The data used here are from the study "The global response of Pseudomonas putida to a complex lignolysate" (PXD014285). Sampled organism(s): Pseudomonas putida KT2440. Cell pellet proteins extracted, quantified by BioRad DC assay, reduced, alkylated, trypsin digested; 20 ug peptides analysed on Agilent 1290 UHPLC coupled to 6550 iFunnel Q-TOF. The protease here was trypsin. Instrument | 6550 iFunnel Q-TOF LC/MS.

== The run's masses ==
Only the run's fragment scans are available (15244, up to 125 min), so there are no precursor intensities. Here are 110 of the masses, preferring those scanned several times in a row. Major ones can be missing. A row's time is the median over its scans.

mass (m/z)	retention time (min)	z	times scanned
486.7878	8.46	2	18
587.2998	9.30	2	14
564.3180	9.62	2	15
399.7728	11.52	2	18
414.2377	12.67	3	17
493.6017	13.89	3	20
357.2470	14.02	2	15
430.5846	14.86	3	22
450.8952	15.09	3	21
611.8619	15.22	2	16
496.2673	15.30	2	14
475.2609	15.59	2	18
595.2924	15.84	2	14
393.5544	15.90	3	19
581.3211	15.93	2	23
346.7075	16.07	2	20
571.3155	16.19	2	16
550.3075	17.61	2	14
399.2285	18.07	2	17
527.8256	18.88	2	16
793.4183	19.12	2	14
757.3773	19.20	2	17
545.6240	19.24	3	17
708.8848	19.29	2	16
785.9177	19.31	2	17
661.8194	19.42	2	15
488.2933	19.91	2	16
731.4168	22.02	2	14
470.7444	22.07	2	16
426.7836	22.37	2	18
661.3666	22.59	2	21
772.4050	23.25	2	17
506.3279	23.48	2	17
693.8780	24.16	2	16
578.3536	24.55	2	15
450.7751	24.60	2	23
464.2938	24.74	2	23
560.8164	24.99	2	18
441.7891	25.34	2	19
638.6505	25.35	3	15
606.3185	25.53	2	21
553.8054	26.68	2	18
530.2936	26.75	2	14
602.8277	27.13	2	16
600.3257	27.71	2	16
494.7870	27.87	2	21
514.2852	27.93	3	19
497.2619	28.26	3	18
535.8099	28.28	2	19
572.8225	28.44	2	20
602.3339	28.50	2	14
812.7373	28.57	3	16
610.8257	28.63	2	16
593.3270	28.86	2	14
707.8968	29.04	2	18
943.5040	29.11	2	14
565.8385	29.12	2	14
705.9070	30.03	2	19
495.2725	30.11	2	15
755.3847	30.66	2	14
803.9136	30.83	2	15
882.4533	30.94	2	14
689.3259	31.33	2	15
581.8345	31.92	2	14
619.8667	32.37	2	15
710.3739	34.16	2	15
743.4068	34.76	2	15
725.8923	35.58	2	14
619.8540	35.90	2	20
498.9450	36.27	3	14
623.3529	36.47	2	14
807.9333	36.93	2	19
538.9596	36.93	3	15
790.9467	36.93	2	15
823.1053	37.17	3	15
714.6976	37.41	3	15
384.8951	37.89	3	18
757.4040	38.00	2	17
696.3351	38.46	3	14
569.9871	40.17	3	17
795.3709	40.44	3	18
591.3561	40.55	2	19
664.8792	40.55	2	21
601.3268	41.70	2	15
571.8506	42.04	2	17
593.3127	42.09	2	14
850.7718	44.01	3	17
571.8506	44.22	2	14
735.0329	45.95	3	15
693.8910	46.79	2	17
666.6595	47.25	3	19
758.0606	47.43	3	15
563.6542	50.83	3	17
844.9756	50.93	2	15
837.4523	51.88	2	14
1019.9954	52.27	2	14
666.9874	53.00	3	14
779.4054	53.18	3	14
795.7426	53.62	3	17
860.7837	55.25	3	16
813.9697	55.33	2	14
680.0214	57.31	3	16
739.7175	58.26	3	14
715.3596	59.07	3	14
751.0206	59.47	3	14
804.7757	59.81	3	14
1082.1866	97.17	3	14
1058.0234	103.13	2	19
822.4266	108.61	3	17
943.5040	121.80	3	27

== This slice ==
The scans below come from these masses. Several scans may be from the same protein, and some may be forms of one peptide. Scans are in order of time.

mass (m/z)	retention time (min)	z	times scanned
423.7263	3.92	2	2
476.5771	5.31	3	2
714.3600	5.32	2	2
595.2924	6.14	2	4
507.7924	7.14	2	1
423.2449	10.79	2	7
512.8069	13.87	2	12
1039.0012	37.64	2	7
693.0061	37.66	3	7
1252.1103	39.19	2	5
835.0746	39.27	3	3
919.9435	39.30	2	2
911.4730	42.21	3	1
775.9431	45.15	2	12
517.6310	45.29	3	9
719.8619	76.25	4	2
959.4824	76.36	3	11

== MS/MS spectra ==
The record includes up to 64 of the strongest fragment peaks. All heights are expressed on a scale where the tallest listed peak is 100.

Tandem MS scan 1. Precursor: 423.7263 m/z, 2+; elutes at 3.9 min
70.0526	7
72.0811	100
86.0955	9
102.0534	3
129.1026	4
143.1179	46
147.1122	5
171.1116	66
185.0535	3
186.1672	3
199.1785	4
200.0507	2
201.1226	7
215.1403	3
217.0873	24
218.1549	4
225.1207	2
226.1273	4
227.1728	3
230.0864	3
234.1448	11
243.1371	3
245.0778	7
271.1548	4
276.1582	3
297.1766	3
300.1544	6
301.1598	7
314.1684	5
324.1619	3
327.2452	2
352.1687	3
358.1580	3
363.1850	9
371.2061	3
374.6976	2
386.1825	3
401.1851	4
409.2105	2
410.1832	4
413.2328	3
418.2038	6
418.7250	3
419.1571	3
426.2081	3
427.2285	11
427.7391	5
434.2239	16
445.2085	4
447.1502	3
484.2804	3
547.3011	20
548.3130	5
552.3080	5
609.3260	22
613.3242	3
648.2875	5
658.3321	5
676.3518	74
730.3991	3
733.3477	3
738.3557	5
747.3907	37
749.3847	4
Leading candidate: VAELAESK (high)
Fragment matches: {"immonium V": 72.08, "immonium L/I": 86.10, "immonium E": 102.05, "y1-H2O+": 129.10, "a2+": 143.12, "y1+": 147.11, "b2+": 171.11, "y2+": 234.14, "b3+": 300.15, "int(AEL)": 314.17, "y3+": 363.19, "b4+": 413.23, "y4+": 434.22, "b5+": 484.28, "y5+": 547.30, "b6+": 613.32, "y6-H2O+": 658.33, "y6+": 676.35, "y7+": 747.39}

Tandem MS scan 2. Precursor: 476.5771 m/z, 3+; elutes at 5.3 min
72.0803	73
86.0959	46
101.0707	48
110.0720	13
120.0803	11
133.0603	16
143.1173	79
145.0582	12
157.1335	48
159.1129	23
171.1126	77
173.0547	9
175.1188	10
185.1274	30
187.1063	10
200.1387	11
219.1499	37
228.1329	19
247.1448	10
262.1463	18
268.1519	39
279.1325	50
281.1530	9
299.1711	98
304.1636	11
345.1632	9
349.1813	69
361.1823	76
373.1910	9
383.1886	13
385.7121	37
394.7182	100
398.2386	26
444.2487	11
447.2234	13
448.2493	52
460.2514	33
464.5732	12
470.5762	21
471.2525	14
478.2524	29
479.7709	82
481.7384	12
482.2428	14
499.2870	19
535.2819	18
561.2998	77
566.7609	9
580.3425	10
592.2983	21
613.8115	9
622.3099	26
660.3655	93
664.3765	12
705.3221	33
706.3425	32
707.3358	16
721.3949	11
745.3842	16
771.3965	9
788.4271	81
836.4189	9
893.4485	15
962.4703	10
Leading candidate: ALIHAGTGN[+0.9840]GSVSSR (low) or AIIHAGTGN[+0.9840]GSVSSR (low)
These differ only by I and L, which have the same mass.
Fragment matches (top candidate): {"immonium V": 72.08, "immonium L/I": 86.10, "immonium H": 110.07, "a2+": 157.13, "y1+": 175.12, "b2+": 185.13, "y2+": 262.15, "y7-H2O++": 345.16, "y3+": 349.18, "b10++": 447.22, "y4+": 448.25, "precursor-H2O+++": 470.58, "b11-H2O++": 481.74, "b11-H2O++ isotope": 482.24, "y5+": 535.28, "y6+": 592.30, "y13++": 622.31, "b7+": 664.38, "y7+": 707.34, "b8+": 721.39, "b9+": 836.42, "b10+": 893.45, "b11-H2O+": 962.47}

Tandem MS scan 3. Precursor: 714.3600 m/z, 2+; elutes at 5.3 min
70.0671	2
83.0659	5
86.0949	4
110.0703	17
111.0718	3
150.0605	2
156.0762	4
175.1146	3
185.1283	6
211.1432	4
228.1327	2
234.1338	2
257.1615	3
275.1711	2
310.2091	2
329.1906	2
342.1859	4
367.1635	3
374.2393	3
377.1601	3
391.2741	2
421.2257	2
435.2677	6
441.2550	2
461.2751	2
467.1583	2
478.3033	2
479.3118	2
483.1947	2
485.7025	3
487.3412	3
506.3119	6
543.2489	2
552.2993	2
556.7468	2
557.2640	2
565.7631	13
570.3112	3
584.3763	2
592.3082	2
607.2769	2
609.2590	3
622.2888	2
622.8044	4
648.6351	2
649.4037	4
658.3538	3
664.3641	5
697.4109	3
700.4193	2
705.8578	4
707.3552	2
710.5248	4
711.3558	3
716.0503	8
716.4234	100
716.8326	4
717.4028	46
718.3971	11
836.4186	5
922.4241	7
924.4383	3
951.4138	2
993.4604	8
Leading candidate: ALIHAGTGN[+0.9840]GSVSSR (very low) or AIIHAGTGN[+0.9840]GSVSSR (very low)
These differ only by I and L, which have the same mass.
Fragment matches (top candidate): {"immonium L/I": 86.09, "immonium H": 110.07, "b2+": 185.13, "b4+": 435.27, "b5+": 506.31, "y12-H2O++": 556.75, "y12++": 565.76, "y6+": 592.31, "precursor-NH3++": 705.86, "b9+": 836.42, "y10+": 922.42, "y11+": 993.46}

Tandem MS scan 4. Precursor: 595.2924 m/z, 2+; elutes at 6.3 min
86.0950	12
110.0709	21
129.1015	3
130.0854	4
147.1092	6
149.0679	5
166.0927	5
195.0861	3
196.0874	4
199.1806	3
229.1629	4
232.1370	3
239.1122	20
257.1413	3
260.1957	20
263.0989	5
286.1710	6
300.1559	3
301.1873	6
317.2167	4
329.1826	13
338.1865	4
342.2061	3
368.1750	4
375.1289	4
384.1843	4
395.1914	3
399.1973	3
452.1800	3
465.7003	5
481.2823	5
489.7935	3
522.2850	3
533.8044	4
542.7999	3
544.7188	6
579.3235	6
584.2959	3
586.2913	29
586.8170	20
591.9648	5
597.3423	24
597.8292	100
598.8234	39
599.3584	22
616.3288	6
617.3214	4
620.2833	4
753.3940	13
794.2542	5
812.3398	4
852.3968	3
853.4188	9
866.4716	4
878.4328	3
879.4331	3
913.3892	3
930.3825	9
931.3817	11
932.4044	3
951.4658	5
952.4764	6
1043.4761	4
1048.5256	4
Leading candidate: HTVNSEFDIK (high)
Fragment matches: {"immonium L/I": 86.10, "immonium H": 110.07, "y1-H2O+": 129.10, "y1-NH3+": 130.09, "y1+": 147.11, "b2+": 239.11, "y2+": 260.20, "b3+": 338.19, "b8++": 465.70, "y4+": 522.29, "precursor-H2O++": 586.29, "y7+": 852.40, "b8+": 930.38, "b8+ isotope": 931.38, "y8+": 951.47, "b9+": 1043.48}

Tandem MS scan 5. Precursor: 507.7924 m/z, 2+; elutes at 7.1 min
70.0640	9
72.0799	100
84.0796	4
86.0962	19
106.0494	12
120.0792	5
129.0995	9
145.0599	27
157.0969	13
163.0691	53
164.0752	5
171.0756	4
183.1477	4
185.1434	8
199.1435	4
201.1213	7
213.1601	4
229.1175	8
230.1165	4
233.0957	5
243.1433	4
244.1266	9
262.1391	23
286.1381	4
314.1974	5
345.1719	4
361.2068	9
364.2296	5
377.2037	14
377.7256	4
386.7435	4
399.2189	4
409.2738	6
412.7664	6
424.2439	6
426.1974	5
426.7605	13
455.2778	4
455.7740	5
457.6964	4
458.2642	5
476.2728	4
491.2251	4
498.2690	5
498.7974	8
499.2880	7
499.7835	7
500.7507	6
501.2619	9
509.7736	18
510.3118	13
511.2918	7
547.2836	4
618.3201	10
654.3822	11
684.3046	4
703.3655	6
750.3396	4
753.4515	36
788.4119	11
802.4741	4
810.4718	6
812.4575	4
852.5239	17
Leading candidate: TDKPIVVVGS (fairly high)
Fragment matches: {"immonium P": 70.06, "immonium V": 72.08, "immonium K-NH3": 84.08, "immonium L/I": 86.10, "y1+": 106.05, "y2-H2O+": 145.06, "int(VG)": 157.10, "y2+": 163.07, "int(VV)": 199.14, "int(IV)": 213.16, "y3-H2O+": 244.13, "y3+": 262.14, "b3+": 345.17, "y4+": 361.21, "b8++": 426.76, "b9++": 455.28, "precursor-H2O++": 498.80, "precursor-NH3++": 499.29, "b6+": 654.38, "b7+": 753.45, "b8+": 852.52}

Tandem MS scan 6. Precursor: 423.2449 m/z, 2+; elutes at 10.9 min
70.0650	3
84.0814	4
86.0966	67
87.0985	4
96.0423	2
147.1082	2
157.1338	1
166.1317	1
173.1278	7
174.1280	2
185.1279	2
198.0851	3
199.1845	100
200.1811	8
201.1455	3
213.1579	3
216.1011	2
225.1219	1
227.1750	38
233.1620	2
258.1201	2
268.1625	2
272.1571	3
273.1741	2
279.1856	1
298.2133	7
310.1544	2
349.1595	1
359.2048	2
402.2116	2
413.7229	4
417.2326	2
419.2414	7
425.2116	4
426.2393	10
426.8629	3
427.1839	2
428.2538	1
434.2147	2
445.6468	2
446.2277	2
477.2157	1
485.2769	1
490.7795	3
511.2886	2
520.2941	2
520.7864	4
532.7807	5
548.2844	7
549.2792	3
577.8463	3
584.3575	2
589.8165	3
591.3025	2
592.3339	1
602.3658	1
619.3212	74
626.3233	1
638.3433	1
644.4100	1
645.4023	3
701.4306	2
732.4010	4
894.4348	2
Leading candidate: LIAEFPR (low)
Fragment matches: {"immonium P": 70.07, "immonium L/I": 86.10, "immonium L/I isotope": 87.10, "int(IA-CO)": 157.13, "int(IA)": 185.13, "b2+": 227.18, "b3+": 298.21, "y3-NH3+": 402.21, "y3+": 419.24, "y4+": 548.28, "y5+": 619.32, "y6+": 732.40}

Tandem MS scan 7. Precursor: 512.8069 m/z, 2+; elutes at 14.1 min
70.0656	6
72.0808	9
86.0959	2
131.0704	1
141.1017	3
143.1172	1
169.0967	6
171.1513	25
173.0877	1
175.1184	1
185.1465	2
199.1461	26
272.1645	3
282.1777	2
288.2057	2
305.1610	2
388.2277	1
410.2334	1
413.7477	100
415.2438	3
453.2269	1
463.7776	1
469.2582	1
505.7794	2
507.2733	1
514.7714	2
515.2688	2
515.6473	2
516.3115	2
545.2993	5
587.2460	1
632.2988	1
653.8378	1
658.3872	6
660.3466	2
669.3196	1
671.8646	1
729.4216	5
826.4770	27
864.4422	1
Leading candidate: VVPALQELR (high)
Fragment matches: {"immonium P": 70.07, "immonium V": 72.08, "immonium L/I": 86.10, "int(PA-CO)": 141.10, "int(PA)": 169.10, "a2+": 171.15, "y1+": 175.12, "b2+": 199.15, "y2+": 288.21, "y7++": 413.75, "y4+": 545.30, "y5+": 658.39, "y6+": 729.42, "y7+": 826.48}

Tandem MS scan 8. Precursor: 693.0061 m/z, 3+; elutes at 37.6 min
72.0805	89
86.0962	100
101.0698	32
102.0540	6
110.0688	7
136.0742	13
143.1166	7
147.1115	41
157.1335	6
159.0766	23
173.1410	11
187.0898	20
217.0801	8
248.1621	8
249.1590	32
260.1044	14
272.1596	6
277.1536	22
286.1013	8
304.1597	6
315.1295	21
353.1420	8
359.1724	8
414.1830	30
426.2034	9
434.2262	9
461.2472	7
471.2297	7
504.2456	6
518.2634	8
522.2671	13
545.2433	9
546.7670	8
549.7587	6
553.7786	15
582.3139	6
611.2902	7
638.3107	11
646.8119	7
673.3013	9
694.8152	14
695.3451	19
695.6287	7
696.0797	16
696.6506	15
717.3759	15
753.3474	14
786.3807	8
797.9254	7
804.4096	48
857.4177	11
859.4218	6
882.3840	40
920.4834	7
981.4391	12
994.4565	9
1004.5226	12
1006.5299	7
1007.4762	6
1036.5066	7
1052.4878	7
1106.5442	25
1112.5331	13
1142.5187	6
Leading candidate: GEQVMQIASESISNDDLLK (high)
Fragment matches: {"immonium V": 72.08, "immonium L/I": 86.10, "immonium Q": 101.07, "immonium E": 102.05, "y1+": 147.11, "a2+": 159.08, "int(IAS)": 272.16, "b3+": 315.13, "int(QVM)": 359.17, "b5+": 545.24, "b6+": 673.30, "y6+": 717.38, "b7+": 786.38, "y7+": 804.41, "b8+": 857.42, "y9+": 1004.52, "b11-H2O+": 1142.52}

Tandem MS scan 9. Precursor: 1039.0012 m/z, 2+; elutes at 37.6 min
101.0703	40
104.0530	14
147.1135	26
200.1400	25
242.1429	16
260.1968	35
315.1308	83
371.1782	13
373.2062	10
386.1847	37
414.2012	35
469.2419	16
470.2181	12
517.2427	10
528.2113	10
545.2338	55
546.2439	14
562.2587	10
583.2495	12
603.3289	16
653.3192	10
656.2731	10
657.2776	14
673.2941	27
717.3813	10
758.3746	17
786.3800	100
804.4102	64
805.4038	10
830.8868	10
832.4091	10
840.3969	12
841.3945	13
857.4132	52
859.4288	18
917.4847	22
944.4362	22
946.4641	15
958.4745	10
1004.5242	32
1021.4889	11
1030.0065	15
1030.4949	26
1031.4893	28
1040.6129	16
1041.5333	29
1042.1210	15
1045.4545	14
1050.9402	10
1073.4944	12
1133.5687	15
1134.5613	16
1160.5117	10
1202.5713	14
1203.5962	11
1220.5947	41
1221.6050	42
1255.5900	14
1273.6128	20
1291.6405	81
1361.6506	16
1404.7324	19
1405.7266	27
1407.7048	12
The same neutral mass as scan 8, in a different charge state and at about the same time. Shared peaks include that scan's b5+, b6+, b7+, b8+, y1+, y6+, y7+ and y9+.
Leading candidate: GEQVMQIASESISNDDLLK (high)
Fragment matches: {"immonium Q": 101.07, "immonium M": 104.05, "y1+": 147.11, "y2+": 260.20, "b3+": 315.13, "b4+": 414.20, "a5+": 517.24, "b5-NH3+": 528.21, "b5+": 545.23, "y5+": 603.33, "b6-NH3+": 656.27, "b6+": 673.29, "y6+": 717.38, "y14-NH3++": 758.37, "b7+": 786.38, "y7+": 804.41, "y15++": 832.41, "b8-NH3+": 840.40, "b8-NH3+ isotope": 841.39, "b8+": 857.41, "y8+": 917.48, "b9+": 944.44, "y9+": 1004.52, "precursor-H2O++": 1030.01, "precursor-NH3++": 1030.49, "b10+": 1073.49, "y10+": 1133.57, "b11+": 1160.51, "y11-H2O+": 1202.57, "y11-NH3+": 1203.60, "y11+": 1220.59, "y11+ isotope": 1221.61, "b12-H2O+": 1255.59, "b12+": 1273.61, "y12+": 1291.64, "y13+": 1404.73, "y13+ isotope": 1405.73}

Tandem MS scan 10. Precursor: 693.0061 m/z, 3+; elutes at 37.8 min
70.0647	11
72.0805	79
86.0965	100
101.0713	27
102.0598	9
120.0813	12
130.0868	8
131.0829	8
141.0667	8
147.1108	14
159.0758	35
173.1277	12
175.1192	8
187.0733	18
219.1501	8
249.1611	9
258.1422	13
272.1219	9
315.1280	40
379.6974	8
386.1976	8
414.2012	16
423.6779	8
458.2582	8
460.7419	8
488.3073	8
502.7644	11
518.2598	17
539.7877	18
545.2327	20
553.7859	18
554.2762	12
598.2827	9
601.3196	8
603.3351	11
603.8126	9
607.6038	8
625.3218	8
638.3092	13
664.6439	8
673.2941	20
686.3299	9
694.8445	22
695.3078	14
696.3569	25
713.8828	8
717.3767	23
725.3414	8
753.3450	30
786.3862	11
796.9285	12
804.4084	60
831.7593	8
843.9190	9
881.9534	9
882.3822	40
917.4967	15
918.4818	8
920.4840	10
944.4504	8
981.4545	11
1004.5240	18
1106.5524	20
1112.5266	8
The same precursor as scan 8 and at about the same time. The peaks in common include that scan's b3+, b5+, b6+, b7+, y1+, y6+, y7+ and y9+.
Leading candidate: GEQVMQIASESISNDDLLK (high)
Fragment matches: {"immonium V": 72.08, "immonium L/I": 86.10, "immonium Q": 101.07, "y1-NH3+": 130.09, "y1+": 147.11, "a2+": 159.08, "b2+": 187.07, "b3+": 315.13, "b4+": 414.20, "y4+": 488.31, "y9++": 502.76, "b5+": 545.23, "y5+": 603.34, "b6+": 673.29, "y6+": 717.38, "b7+": 786.39, "y7+": 804.41, "y16++": 881.95, "y8+": 917.50, "b9+": 944.45, "y9+": 1004.52}

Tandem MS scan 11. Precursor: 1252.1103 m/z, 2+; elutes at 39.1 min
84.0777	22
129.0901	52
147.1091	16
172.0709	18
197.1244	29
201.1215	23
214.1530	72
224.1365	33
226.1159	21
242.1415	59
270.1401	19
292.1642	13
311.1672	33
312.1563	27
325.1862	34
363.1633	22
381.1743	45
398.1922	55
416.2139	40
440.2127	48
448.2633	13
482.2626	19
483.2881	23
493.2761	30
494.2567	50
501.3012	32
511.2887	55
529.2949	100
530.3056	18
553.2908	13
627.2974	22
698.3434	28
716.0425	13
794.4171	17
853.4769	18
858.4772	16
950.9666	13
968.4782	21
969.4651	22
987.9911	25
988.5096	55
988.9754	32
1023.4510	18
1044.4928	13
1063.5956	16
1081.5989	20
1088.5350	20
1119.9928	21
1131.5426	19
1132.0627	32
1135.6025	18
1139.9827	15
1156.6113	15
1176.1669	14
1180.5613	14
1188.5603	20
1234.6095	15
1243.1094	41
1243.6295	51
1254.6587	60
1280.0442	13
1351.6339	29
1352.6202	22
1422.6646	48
Leading candidate: QISSLPQVDIAYGYGNVTDTAYK (fairly high)
Fragment matches: {"a2+": 214.15, "b2-H2O+": 224.14, "b3-H2O+": 311.17, "b3-NH3+": 312.16, "b4+": 416.21, "y4+": 482.26, "b5-H2O+": 511.29, "b5+": 529.29, "y6+": 698.34, "b8+": 853.48, "y9+": 968.48, "y18++": 987.99, "b10-H2O+": 1063.60, "b10+": 1081.60, "y10+": 1131.54, "b11-NH3+": 1135.60, "y11+": 1188.56, "precursor-H2O++": 1243.11, "precursor-NH3++": 1243.63, "y12+": 1351.63, "y13+": 1422.66}

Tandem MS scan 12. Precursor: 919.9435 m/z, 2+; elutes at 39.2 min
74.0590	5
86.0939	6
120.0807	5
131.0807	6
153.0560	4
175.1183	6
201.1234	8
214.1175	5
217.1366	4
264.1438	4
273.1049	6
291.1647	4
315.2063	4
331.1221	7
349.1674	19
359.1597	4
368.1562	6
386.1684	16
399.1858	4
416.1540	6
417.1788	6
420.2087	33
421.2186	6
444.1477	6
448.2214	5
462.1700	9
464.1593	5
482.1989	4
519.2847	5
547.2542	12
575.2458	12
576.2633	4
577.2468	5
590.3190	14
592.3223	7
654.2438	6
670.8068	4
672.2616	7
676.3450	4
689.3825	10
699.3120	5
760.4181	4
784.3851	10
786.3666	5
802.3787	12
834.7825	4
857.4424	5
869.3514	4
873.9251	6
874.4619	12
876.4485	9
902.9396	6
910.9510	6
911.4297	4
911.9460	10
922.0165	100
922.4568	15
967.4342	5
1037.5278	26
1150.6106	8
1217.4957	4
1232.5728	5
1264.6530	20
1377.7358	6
Leading candidate: SADGMLNLYNAVAVASDK (high)
Fragment matches: {"immonium L/I": 86.09, "a2+": 131.08, "b4+": 331.12, "y3+": 349.17, "int(DGML)": 417.18, "y4+": 420.21, "b5-H2O+": 444.15, "int(YNAV)": 448.22, "b5+": 462.17, "y5+": 519.28, "a6+": 547.25, "b6+": 575.25, "y6+": 590.32, "b7-NH3+": 672.26, "y7+": 689.38, "y8+": 760.42, "b8+": 802.38, "y9-NH3+": 857.44, "y9+": 874.46, "y17++": 876.45, "precursor-H2O++": 910.95, "precursor-NH3++": 911.43, "y10+": 1037.53, "y11+": 1150.61, "b12-NH3+": 1232.57, "y12+": 1264.65, "y13+": 1377.74}

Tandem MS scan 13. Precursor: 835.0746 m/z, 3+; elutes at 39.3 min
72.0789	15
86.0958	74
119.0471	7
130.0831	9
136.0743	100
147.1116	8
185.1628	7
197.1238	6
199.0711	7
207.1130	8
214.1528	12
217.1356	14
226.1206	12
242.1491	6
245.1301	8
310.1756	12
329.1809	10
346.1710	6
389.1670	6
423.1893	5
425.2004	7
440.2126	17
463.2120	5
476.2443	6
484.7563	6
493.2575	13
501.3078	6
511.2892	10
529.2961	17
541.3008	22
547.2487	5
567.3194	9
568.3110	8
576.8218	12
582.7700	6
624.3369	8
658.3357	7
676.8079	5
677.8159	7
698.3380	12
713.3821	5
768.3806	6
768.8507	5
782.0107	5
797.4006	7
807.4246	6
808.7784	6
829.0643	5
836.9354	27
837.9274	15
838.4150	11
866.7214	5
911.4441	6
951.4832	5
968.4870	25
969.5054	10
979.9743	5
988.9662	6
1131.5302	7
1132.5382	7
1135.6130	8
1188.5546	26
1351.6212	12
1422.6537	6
Same neutral mass as scan 11, at another charge and at about the same time. The peaks in common include that scan's b5+, y6+, y10+, y11+, y12+ and y13+.
Leading candidate: QISSLPQVDIAYGYGNVTDTAYK (high)
Fragment matches: {"immonium V": 72.08, "immonium L/I": 86.10, "immonium Y": 136.07, "y1+": 147.11, "a2+": 214.15, "b2+": 242.15, "y2+": 310.18, "b3+": 329.18, "int(TDTA)": 389.17, "int(PQVD)": 440.21, "b5-H2O+": 511.29, "b5+": 529.30, "int(PQVDIA)": 624.34, "y6+": 698.34, "y14++": 768.38, "y7+": 797.40, "y8+": 911.44, "b9-NH3+": 951.48, "y10+": 1131.53, "y10+ isotope": 1132.54, "y11+": 1188.55, "y12+": 1351.62, "y13+": 1422.65}

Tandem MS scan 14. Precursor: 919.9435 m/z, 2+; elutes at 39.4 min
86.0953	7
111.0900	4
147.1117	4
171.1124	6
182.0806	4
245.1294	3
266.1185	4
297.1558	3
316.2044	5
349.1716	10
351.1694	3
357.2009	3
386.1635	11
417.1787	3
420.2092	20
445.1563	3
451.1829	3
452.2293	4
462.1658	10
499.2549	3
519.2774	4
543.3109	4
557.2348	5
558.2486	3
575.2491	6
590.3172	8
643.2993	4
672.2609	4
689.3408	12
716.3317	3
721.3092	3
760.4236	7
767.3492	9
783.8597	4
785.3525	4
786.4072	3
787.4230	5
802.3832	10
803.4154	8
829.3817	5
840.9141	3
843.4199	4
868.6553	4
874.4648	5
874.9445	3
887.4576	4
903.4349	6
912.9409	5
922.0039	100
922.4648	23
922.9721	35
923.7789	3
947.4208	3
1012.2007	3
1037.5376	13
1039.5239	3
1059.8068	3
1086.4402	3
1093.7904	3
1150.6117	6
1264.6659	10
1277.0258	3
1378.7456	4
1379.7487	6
Same precursor as scan 12 and at about the same time. Recurring here: scan 12's y4+, y5+, y6+, y8+, y9+, y10+, y11+ and y12+.
Leading candidate: SADGMLNLYNAVAVASDK (high)
Fragment matches: {"immonium L/I": 86.10, "y1+": 147.11, "y3+": 349.17, "int(DGML)": 417.18, "y4+": 420.21, "b5+": 462.17, "y5+": 519.28, "b6-H2O+": 557.23, "b6+": 575.25, "y6+": 590.32, "b7-NH3+": 672.26, "y8+": 760.42, "b8-NH3+": 785.35, "b8+": 802.38, "y16++": 840.91, "y9+": 874.46, "b9-H2O+": 947.42, "y10+": 1037.54, "y11+": 1150.61, "y12+": 1264.67}

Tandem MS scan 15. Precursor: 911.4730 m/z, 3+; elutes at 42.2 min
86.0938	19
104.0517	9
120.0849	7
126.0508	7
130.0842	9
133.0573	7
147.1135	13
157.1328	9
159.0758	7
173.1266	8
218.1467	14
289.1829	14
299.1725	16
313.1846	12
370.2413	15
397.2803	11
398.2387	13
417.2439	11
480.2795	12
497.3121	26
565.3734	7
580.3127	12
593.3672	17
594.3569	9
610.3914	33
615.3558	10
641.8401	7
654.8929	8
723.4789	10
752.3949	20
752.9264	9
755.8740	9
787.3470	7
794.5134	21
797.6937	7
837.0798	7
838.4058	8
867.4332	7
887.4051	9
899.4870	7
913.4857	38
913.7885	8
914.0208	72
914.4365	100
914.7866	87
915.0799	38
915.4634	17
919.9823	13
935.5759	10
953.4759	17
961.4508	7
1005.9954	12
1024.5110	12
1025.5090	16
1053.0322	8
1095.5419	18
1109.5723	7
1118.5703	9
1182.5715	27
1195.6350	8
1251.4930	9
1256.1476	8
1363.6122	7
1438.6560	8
Leading candidate: LANVVILATGGTIAGAGASAANSATYQAAK (fairly high)
Fragment matches: {"immonium L/I": 86.09, "y1-NH3+": 130.08, "y1+": 147.11, "a2+": 157.13, "y2+": 218.15, "y3+": 289.18, "b3+": 299.17, "int(NVV)": 313.18, "int(VILA)": 397.28, "b4+": 398.24, "y4+": 417.24, "b5-NH3+": 480.28, "b5+": 497.31, "y5+": 580.31, "b6-NH3+": 593.37, "b6+": 610.39, "b7+": 723.48, "y7+": 752.39, "b8+": 794.51, "y9+": 953.48, "y22-NH3++": 961.45, "y10+": 1024.51, "y24-H2O++": 1053.03, "y11+": 1095.54, "y25-H2O++": 1109.57, "y25++": 1118.57, "y12+": 1182.57}

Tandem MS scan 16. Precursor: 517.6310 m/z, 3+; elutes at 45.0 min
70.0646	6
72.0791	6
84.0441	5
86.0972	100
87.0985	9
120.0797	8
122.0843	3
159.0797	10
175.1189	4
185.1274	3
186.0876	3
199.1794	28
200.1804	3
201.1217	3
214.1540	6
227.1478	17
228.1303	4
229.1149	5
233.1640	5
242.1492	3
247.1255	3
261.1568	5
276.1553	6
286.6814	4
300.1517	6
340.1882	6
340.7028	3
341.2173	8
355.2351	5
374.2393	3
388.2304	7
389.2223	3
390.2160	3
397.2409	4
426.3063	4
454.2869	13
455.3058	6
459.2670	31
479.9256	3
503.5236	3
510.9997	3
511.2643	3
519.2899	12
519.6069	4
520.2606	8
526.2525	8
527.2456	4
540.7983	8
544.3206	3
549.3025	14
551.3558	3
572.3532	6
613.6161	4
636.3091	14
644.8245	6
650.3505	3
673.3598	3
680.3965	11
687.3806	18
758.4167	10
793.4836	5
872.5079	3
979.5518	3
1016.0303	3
Leading candidate: LIAGVPELADIANVR (medium) or LIAGVPELADLANVR (very low)
These differ only by I and L, which have the same mass.
Fragment matches (top candidate): {"immonium P": 70.06, "immonium V": 72.08, "immonium E-H2O": 84.04, "immonium L/I": 86.10, "y1+": 175.12, "int(IA)": 185.13, "int(AN)": 186.09, "a2+": 199.18, "a2+ isotope": 200.18, "int(IAG)": 242.15, "y5++": 286.68, "int(PEL)": 340.19, "int(IAGV)": 341.22, "b4+": 355.24, "y3+": 388.23, "y4+": 459.27, "int(PELAD)": 526.25, "y10++": 549.30, "b6+": 551.36, "y5+": 572.35, "b7+": 680.40, "y6+": 687.38, "y7+": 758.42, "b8+": 793.48, "b10+": 979.55}

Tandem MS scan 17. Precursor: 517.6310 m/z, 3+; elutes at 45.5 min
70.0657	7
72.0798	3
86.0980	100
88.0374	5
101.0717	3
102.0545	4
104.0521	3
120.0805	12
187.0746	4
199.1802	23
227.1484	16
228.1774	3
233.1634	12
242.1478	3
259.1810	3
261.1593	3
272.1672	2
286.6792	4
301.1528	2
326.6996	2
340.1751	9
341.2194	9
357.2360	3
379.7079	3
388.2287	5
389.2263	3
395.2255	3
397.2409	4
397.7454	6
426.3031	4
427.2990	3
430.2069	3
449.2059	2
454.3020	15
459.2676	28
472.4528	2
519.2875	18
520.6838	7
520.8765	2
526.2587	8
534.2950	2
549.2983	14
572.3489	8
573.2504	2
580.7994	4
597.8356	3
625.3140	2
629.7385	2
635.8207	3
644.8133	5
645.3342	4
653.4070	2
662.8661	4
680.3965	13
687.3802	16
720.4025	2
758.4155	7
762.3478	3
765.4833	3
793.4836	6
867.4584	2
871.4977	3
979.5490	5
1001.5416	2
Leading candidate: LIAGVPELADIANVR (medium) or LIAGVPELADLANVR (very low)
These differ only by I and L, which have the same mass.
Fragment matches (top candidate): {"immonium P": 70.07, "immonium V": 72.08, "immonium L/I": 86.10, "immonium E": 102.05, "a2+": 199.18, "int(IAG)": 242.15, "y5++": 286.68, "int(IAGV)": 341.22, "y7++": 379.71, "y3+": 388.23, "b5+": 454.30, "y4+": 459.27, "y10++": 549.30, "y5+": 572.35, "y13++": 662.87, "b7+": 680.40, "y6+": 687.38, "y7+": 758.42, "a8+": 765.48, "b8+": 793.48, "y8+": 871.50, "b10+": 979.55}

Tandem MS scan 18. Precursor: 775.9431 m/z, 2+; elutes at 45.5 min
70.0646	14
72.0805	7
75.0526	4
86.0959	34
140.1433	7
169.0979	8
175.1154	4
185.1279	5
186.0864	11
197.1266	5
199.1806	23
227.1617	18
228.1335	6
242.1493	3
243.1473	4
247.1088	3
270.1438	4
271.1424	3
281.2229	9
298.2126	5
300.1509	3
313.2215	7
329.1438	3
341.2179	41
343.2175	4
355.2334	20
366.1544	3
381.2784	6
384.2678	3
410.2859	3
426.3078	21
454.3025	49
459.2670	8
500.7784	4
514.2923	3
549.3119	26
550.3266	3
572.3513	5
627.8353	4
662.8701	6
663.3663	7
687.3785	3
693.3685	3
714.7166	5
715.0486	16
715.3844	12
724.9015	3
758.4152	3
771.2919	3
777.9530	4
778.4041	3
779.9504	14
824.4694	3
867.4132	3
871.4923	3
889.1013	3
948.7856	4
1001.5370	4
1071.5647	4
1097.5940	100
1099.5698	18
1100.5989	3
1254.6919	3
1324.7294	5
Leading candidate: LIAGVPELADIANVR (medium) or LIAGVPELADLANVR (very low)
These differ only by I and L, which have the same mass.
Fragment matches (top candidate): {"immonium P": 70.06, "immonium V": 72.08, "immonium L/I": 86.10, "int(IA)": 185.13, "int(AN)": 186.09, "int(VP)": 197.13, "a2+": 199.18, "int(AGV)": 228.13, "int(IAG)": 242.15, "b3+": 298.21, "int(IAGV)": 341.22, "b4+": 355.23, "a5+": 426.31, "b5+": 454.30, "y4+": 459.27, "y9++": 500.78, "y5+": 572.35, "y13++": 662.87, "y13++ isotope": 663.37, "y6+": 687.38, "y7+": 758.42, "y8+": 871.49, "y10+": 1097.59, "y13+": 1324.73}

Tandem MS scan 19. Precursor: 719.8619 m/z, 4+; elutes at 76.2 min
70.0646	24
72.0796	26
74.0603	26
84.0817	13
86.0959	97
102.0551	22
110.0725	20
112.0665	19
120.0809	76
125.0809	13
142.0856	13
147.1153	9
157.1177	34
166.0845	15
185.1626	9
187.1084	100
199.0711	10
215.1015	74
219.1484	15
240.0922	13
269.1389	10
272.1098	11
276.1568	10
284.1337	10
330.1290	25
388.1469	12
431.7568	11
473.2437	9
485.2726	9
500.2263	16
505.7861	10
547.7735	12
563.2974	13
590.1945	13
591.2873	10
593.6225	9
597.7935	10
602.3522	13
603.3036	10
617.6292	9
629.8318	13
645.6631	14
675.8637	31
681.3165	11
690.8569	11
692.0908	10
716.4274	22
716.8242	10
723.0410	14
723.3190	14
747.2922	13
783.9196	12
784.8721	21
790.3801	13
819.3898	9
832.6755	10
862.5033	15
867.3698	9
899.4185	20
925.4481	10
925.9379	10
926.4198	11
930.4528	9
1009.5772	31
Leading candidate: DVDGIVITHGTDTLEETAFFLNLVEK (fairly high)
Fragment matches: {"immonium V": 72.08, "y1++": 74.06, "immonium K-NH3": 84.08, "immonium L/I": 86.10, "immonium E": 102.06, "immonium H": 110.07, "immonium F": 120.08, "y1+": 147.12, "a2+": 187.11, "b2+": 215.10, "y2+": 276.16, "b3+": 330.13, "y7++": 431.76, "y5+": 602.35, "b12-H2O++": 603.30, "y7+": 862.50, "b18-H2O++": 925.45, "y8+": 1009.58}

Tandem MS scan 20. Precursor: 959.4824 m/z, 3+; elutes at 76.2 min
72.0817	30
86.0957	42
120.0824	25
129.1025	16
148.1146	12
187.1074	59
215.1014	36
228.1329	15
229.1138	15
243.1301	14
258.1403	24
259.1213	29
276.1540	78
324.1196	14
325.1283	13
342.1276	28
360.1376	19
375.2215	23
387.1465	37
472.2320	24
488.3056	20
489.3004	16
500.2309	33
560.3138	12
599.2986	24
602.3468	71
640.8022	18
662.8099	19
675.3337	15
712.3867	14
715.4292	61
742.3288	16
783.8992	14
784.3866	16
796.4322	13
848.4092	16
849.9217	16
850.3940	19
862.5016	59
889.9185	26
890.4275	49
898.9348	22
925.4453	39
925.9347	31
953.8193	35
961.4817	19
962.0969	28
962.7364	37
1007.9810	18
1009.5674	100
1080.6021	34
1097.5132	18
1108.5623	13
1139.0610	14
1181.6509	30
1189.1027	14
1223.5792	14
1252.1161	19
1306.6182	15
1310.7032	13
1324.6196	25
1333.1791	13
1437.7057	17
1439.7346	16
Same neutral mass as scan 19, at another charge and at about the same time. Shared peaks include scan 19's b2+, y2+, y5+, y7+ and y8+.
Leading candidate: DVDGIVITHGTDTLEETAFFLNLVEK (high)
Fragment matches: {"immonium V": 72.08, "immonium L/I": 86.10, "immonium F": 120.08, "y1-H2O+": 129.10, "a2+": 187.11, "b2+": 215.10, "int(LN)": 228.13, "y2-H2O+": 258.14, "y2+": 276.15, "int(EET-H2O)": 342.13, "int(EET)": 360.14, "y3+": 375.22, "b4+": 387.15, "y4+": 488.31, "b5+": 500.23, "b6+": 599.30, "y5+": 602.35, "b13++": 662.81, "b7+": 712.39, "y6+": 715.43, "b16++": 848.41, "y7+": 862.50, "b17-H2O++": 889.92, "b17-H2O++ isotope": 890.43, "b17++": 898.93, "b18-H2O++": 925.45, "precursor-NH3+++": 953.82, "b19++": 1007.98, "y8+": 1009.57, "y9+": 1080.60, "b11+": 1108.56, "y10+": 1181.65, "y21++": 1189.10, "b12+": 1223.58, "b13-H2O+": 1306.62, "y11+": 1310.70, "b13+": 1324.62, "b14+": 1437.71, "y12+": 1439.73}

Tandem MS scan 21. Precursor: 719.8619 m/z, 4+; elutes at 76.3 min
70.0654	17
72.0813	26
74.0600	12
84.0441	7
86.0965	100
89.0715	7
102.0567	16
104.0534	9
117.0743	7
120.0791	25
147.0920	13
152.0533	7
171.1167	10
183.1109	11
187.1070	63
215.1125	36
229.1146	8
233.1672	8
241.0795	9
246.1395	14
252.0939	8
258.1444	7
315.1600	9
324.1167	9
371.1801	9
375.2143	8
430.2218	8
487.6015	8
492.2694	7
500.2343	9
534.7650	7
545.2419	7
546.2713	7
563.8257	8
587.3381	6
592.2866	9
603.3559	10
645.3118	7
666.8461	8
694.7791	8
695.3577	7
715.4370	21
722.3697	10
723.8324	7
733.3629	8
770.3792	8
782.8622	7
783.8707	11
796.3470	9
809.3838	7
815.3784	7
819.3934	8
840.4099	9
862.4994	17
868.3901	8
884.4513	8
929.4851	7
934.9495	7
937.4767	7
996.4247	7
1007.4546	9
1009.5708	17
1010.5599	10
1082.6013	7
The same precursor as scan 19 and at about the same time. The peaks in common include scan 19's y1++, y7+ and y8+.
Leading candidate: DVDGIVITHGTDTLEETAFFLNLVEK (fairly high)
Fragment matches: {"immonium V": 72.08, "y1++": 74.06, "immonium E-H2O": 84.04, "immonium L/I": 86.10, "immonium F": 120.08, "a2+": 187.11, "y2-H2O+": 258.14, "b5+": 500.23, "y6+": 715.44, "y19+++": 722.37, "b15++": 783.87, "y7+": 862.50, "y8+": 1009.57}

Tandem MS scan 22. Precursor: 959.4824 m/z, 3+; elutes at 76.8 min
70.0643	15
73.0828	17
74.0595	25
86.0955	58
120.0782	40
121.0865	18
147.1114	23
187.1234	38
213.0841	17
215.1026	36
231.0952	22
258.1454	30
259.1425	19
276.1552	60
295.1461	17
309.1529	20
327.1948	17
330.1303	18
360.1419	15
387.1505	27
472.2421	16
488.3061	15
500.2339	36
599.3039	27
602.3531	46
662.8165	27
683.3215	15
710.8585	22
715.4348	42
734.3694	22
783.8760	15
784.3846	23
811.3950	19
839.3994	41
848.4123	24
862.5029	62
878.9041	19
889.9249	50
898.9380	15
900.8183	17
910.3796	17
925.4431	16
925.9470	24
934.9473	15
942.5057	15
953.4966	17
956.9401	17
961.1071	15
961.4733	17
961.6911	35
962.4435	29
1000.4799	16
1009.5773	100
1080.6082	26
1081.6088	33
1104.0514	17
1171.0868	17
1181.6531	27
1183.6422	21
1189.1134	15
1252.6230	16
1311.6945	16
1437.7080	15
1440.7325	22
The same precursor as scan 20. Recurring here: scan 20's y4+, y5+, y6+, y7+, y8+, y9+, y10+ and y21++.
Leading candidate: DVDGIVITHGTDTLEETAFFLNLVEK (high)
Fragment matches: {"y1++": 74.06, "immonium L/I": 86.10, "immonium F": 120.08, "y1+": 147.11, "b2+": 215.10, "int(ET)": 231.10, "y2-H2O+": 258.15, "y2+": 276.16, "int(FF)": 295.15, "b3+": 330.13, "int(EET)": 360.14, "b4+": 387.15, "a5+": 472.24, "y4+": 488.31, "b5+": 500.23, "b6+": 599.30, "y5+": 602.35, "b13++": 662.82, "y6+": 715.43, "b15++": 783.88, "b15++ isotope": 784.38, "b16-H2O++": 839.40, "b16++": 848.41, "y7+": 862.50, "b17-H2O++": 889.92, "b17++": 898.94, "b18-H2O++": 925.44, "b18-H2O++ isotope": 925.95, "precursor-H2O+++": 953.50, "y8+": 1009.58, "y9+": 1080.61, "y9+ isotope": 1081.61, "y10+": 1181.65, "y21++": 1189.11, "b14+": 1437.71}

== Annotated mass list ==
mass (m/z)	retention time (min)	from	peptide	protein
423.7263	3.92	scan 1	VAELAESK	ansB
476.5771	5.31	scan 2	ALIHAGTGN[+0.9840]GSVSSR (I or L uncertain)	ansB
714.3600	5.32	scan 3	ALIHAGTGN[+0.9840]GSVSSR (only a guess)	ansB, if the peptide is right
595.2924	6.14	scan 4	HTVNSEFDIK	ansB
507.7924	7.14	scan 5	TDKPIVVVGS	ansB
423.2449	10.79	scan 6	LIAEFPR (uncertain)	aldB-I, if the peptide is right
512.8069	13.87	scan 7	VVPALQELR	ansB
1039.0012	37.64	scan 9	GEQVMQIASESISNDDLLK	ansB
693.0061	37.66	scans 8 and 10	GEQVMQIASESISNDDLLK	ansB
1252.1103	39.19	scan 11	QISSLPQVDIAYGYGNVTDTAYK	ansB
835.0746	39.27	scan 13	QISSLPQVDIAYGYGNVTDTAYK	ansB
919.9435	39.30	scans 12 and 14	SADGMLNLYNAVAVASDK	ansB
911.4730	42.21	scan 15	LANVVILATGGTIAGAGASAANSATYQAAK	ansB
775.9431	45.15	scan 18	LIAGVPELADIANVR (I or L uncertain)	ansB
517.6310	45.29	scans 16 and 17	LIAGVPELADIANVR (I or L uncertain)	ansB
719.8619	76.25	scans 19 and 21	DVDGIVITHGTDTLEETAFFLNLVEK	ansB
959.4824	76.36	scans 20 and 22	DVDGIVITHGTDTLEETAFFLNLVEK	ansB

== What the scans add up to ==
- Scans 1, 2, 4, 5, 7, 8, 9, 10, 11, 12, 13, 14, 15, 16, 17, 18, 19, 20, 21 and 22: 11 peptides of Glutaminase-asparaginase (ansB, Q88K39). These scans cover residues 34-63, 69-102, 107-150, 158-175, 232-264 and 273-296 of its 362 residues. Scan 3 may belong here too.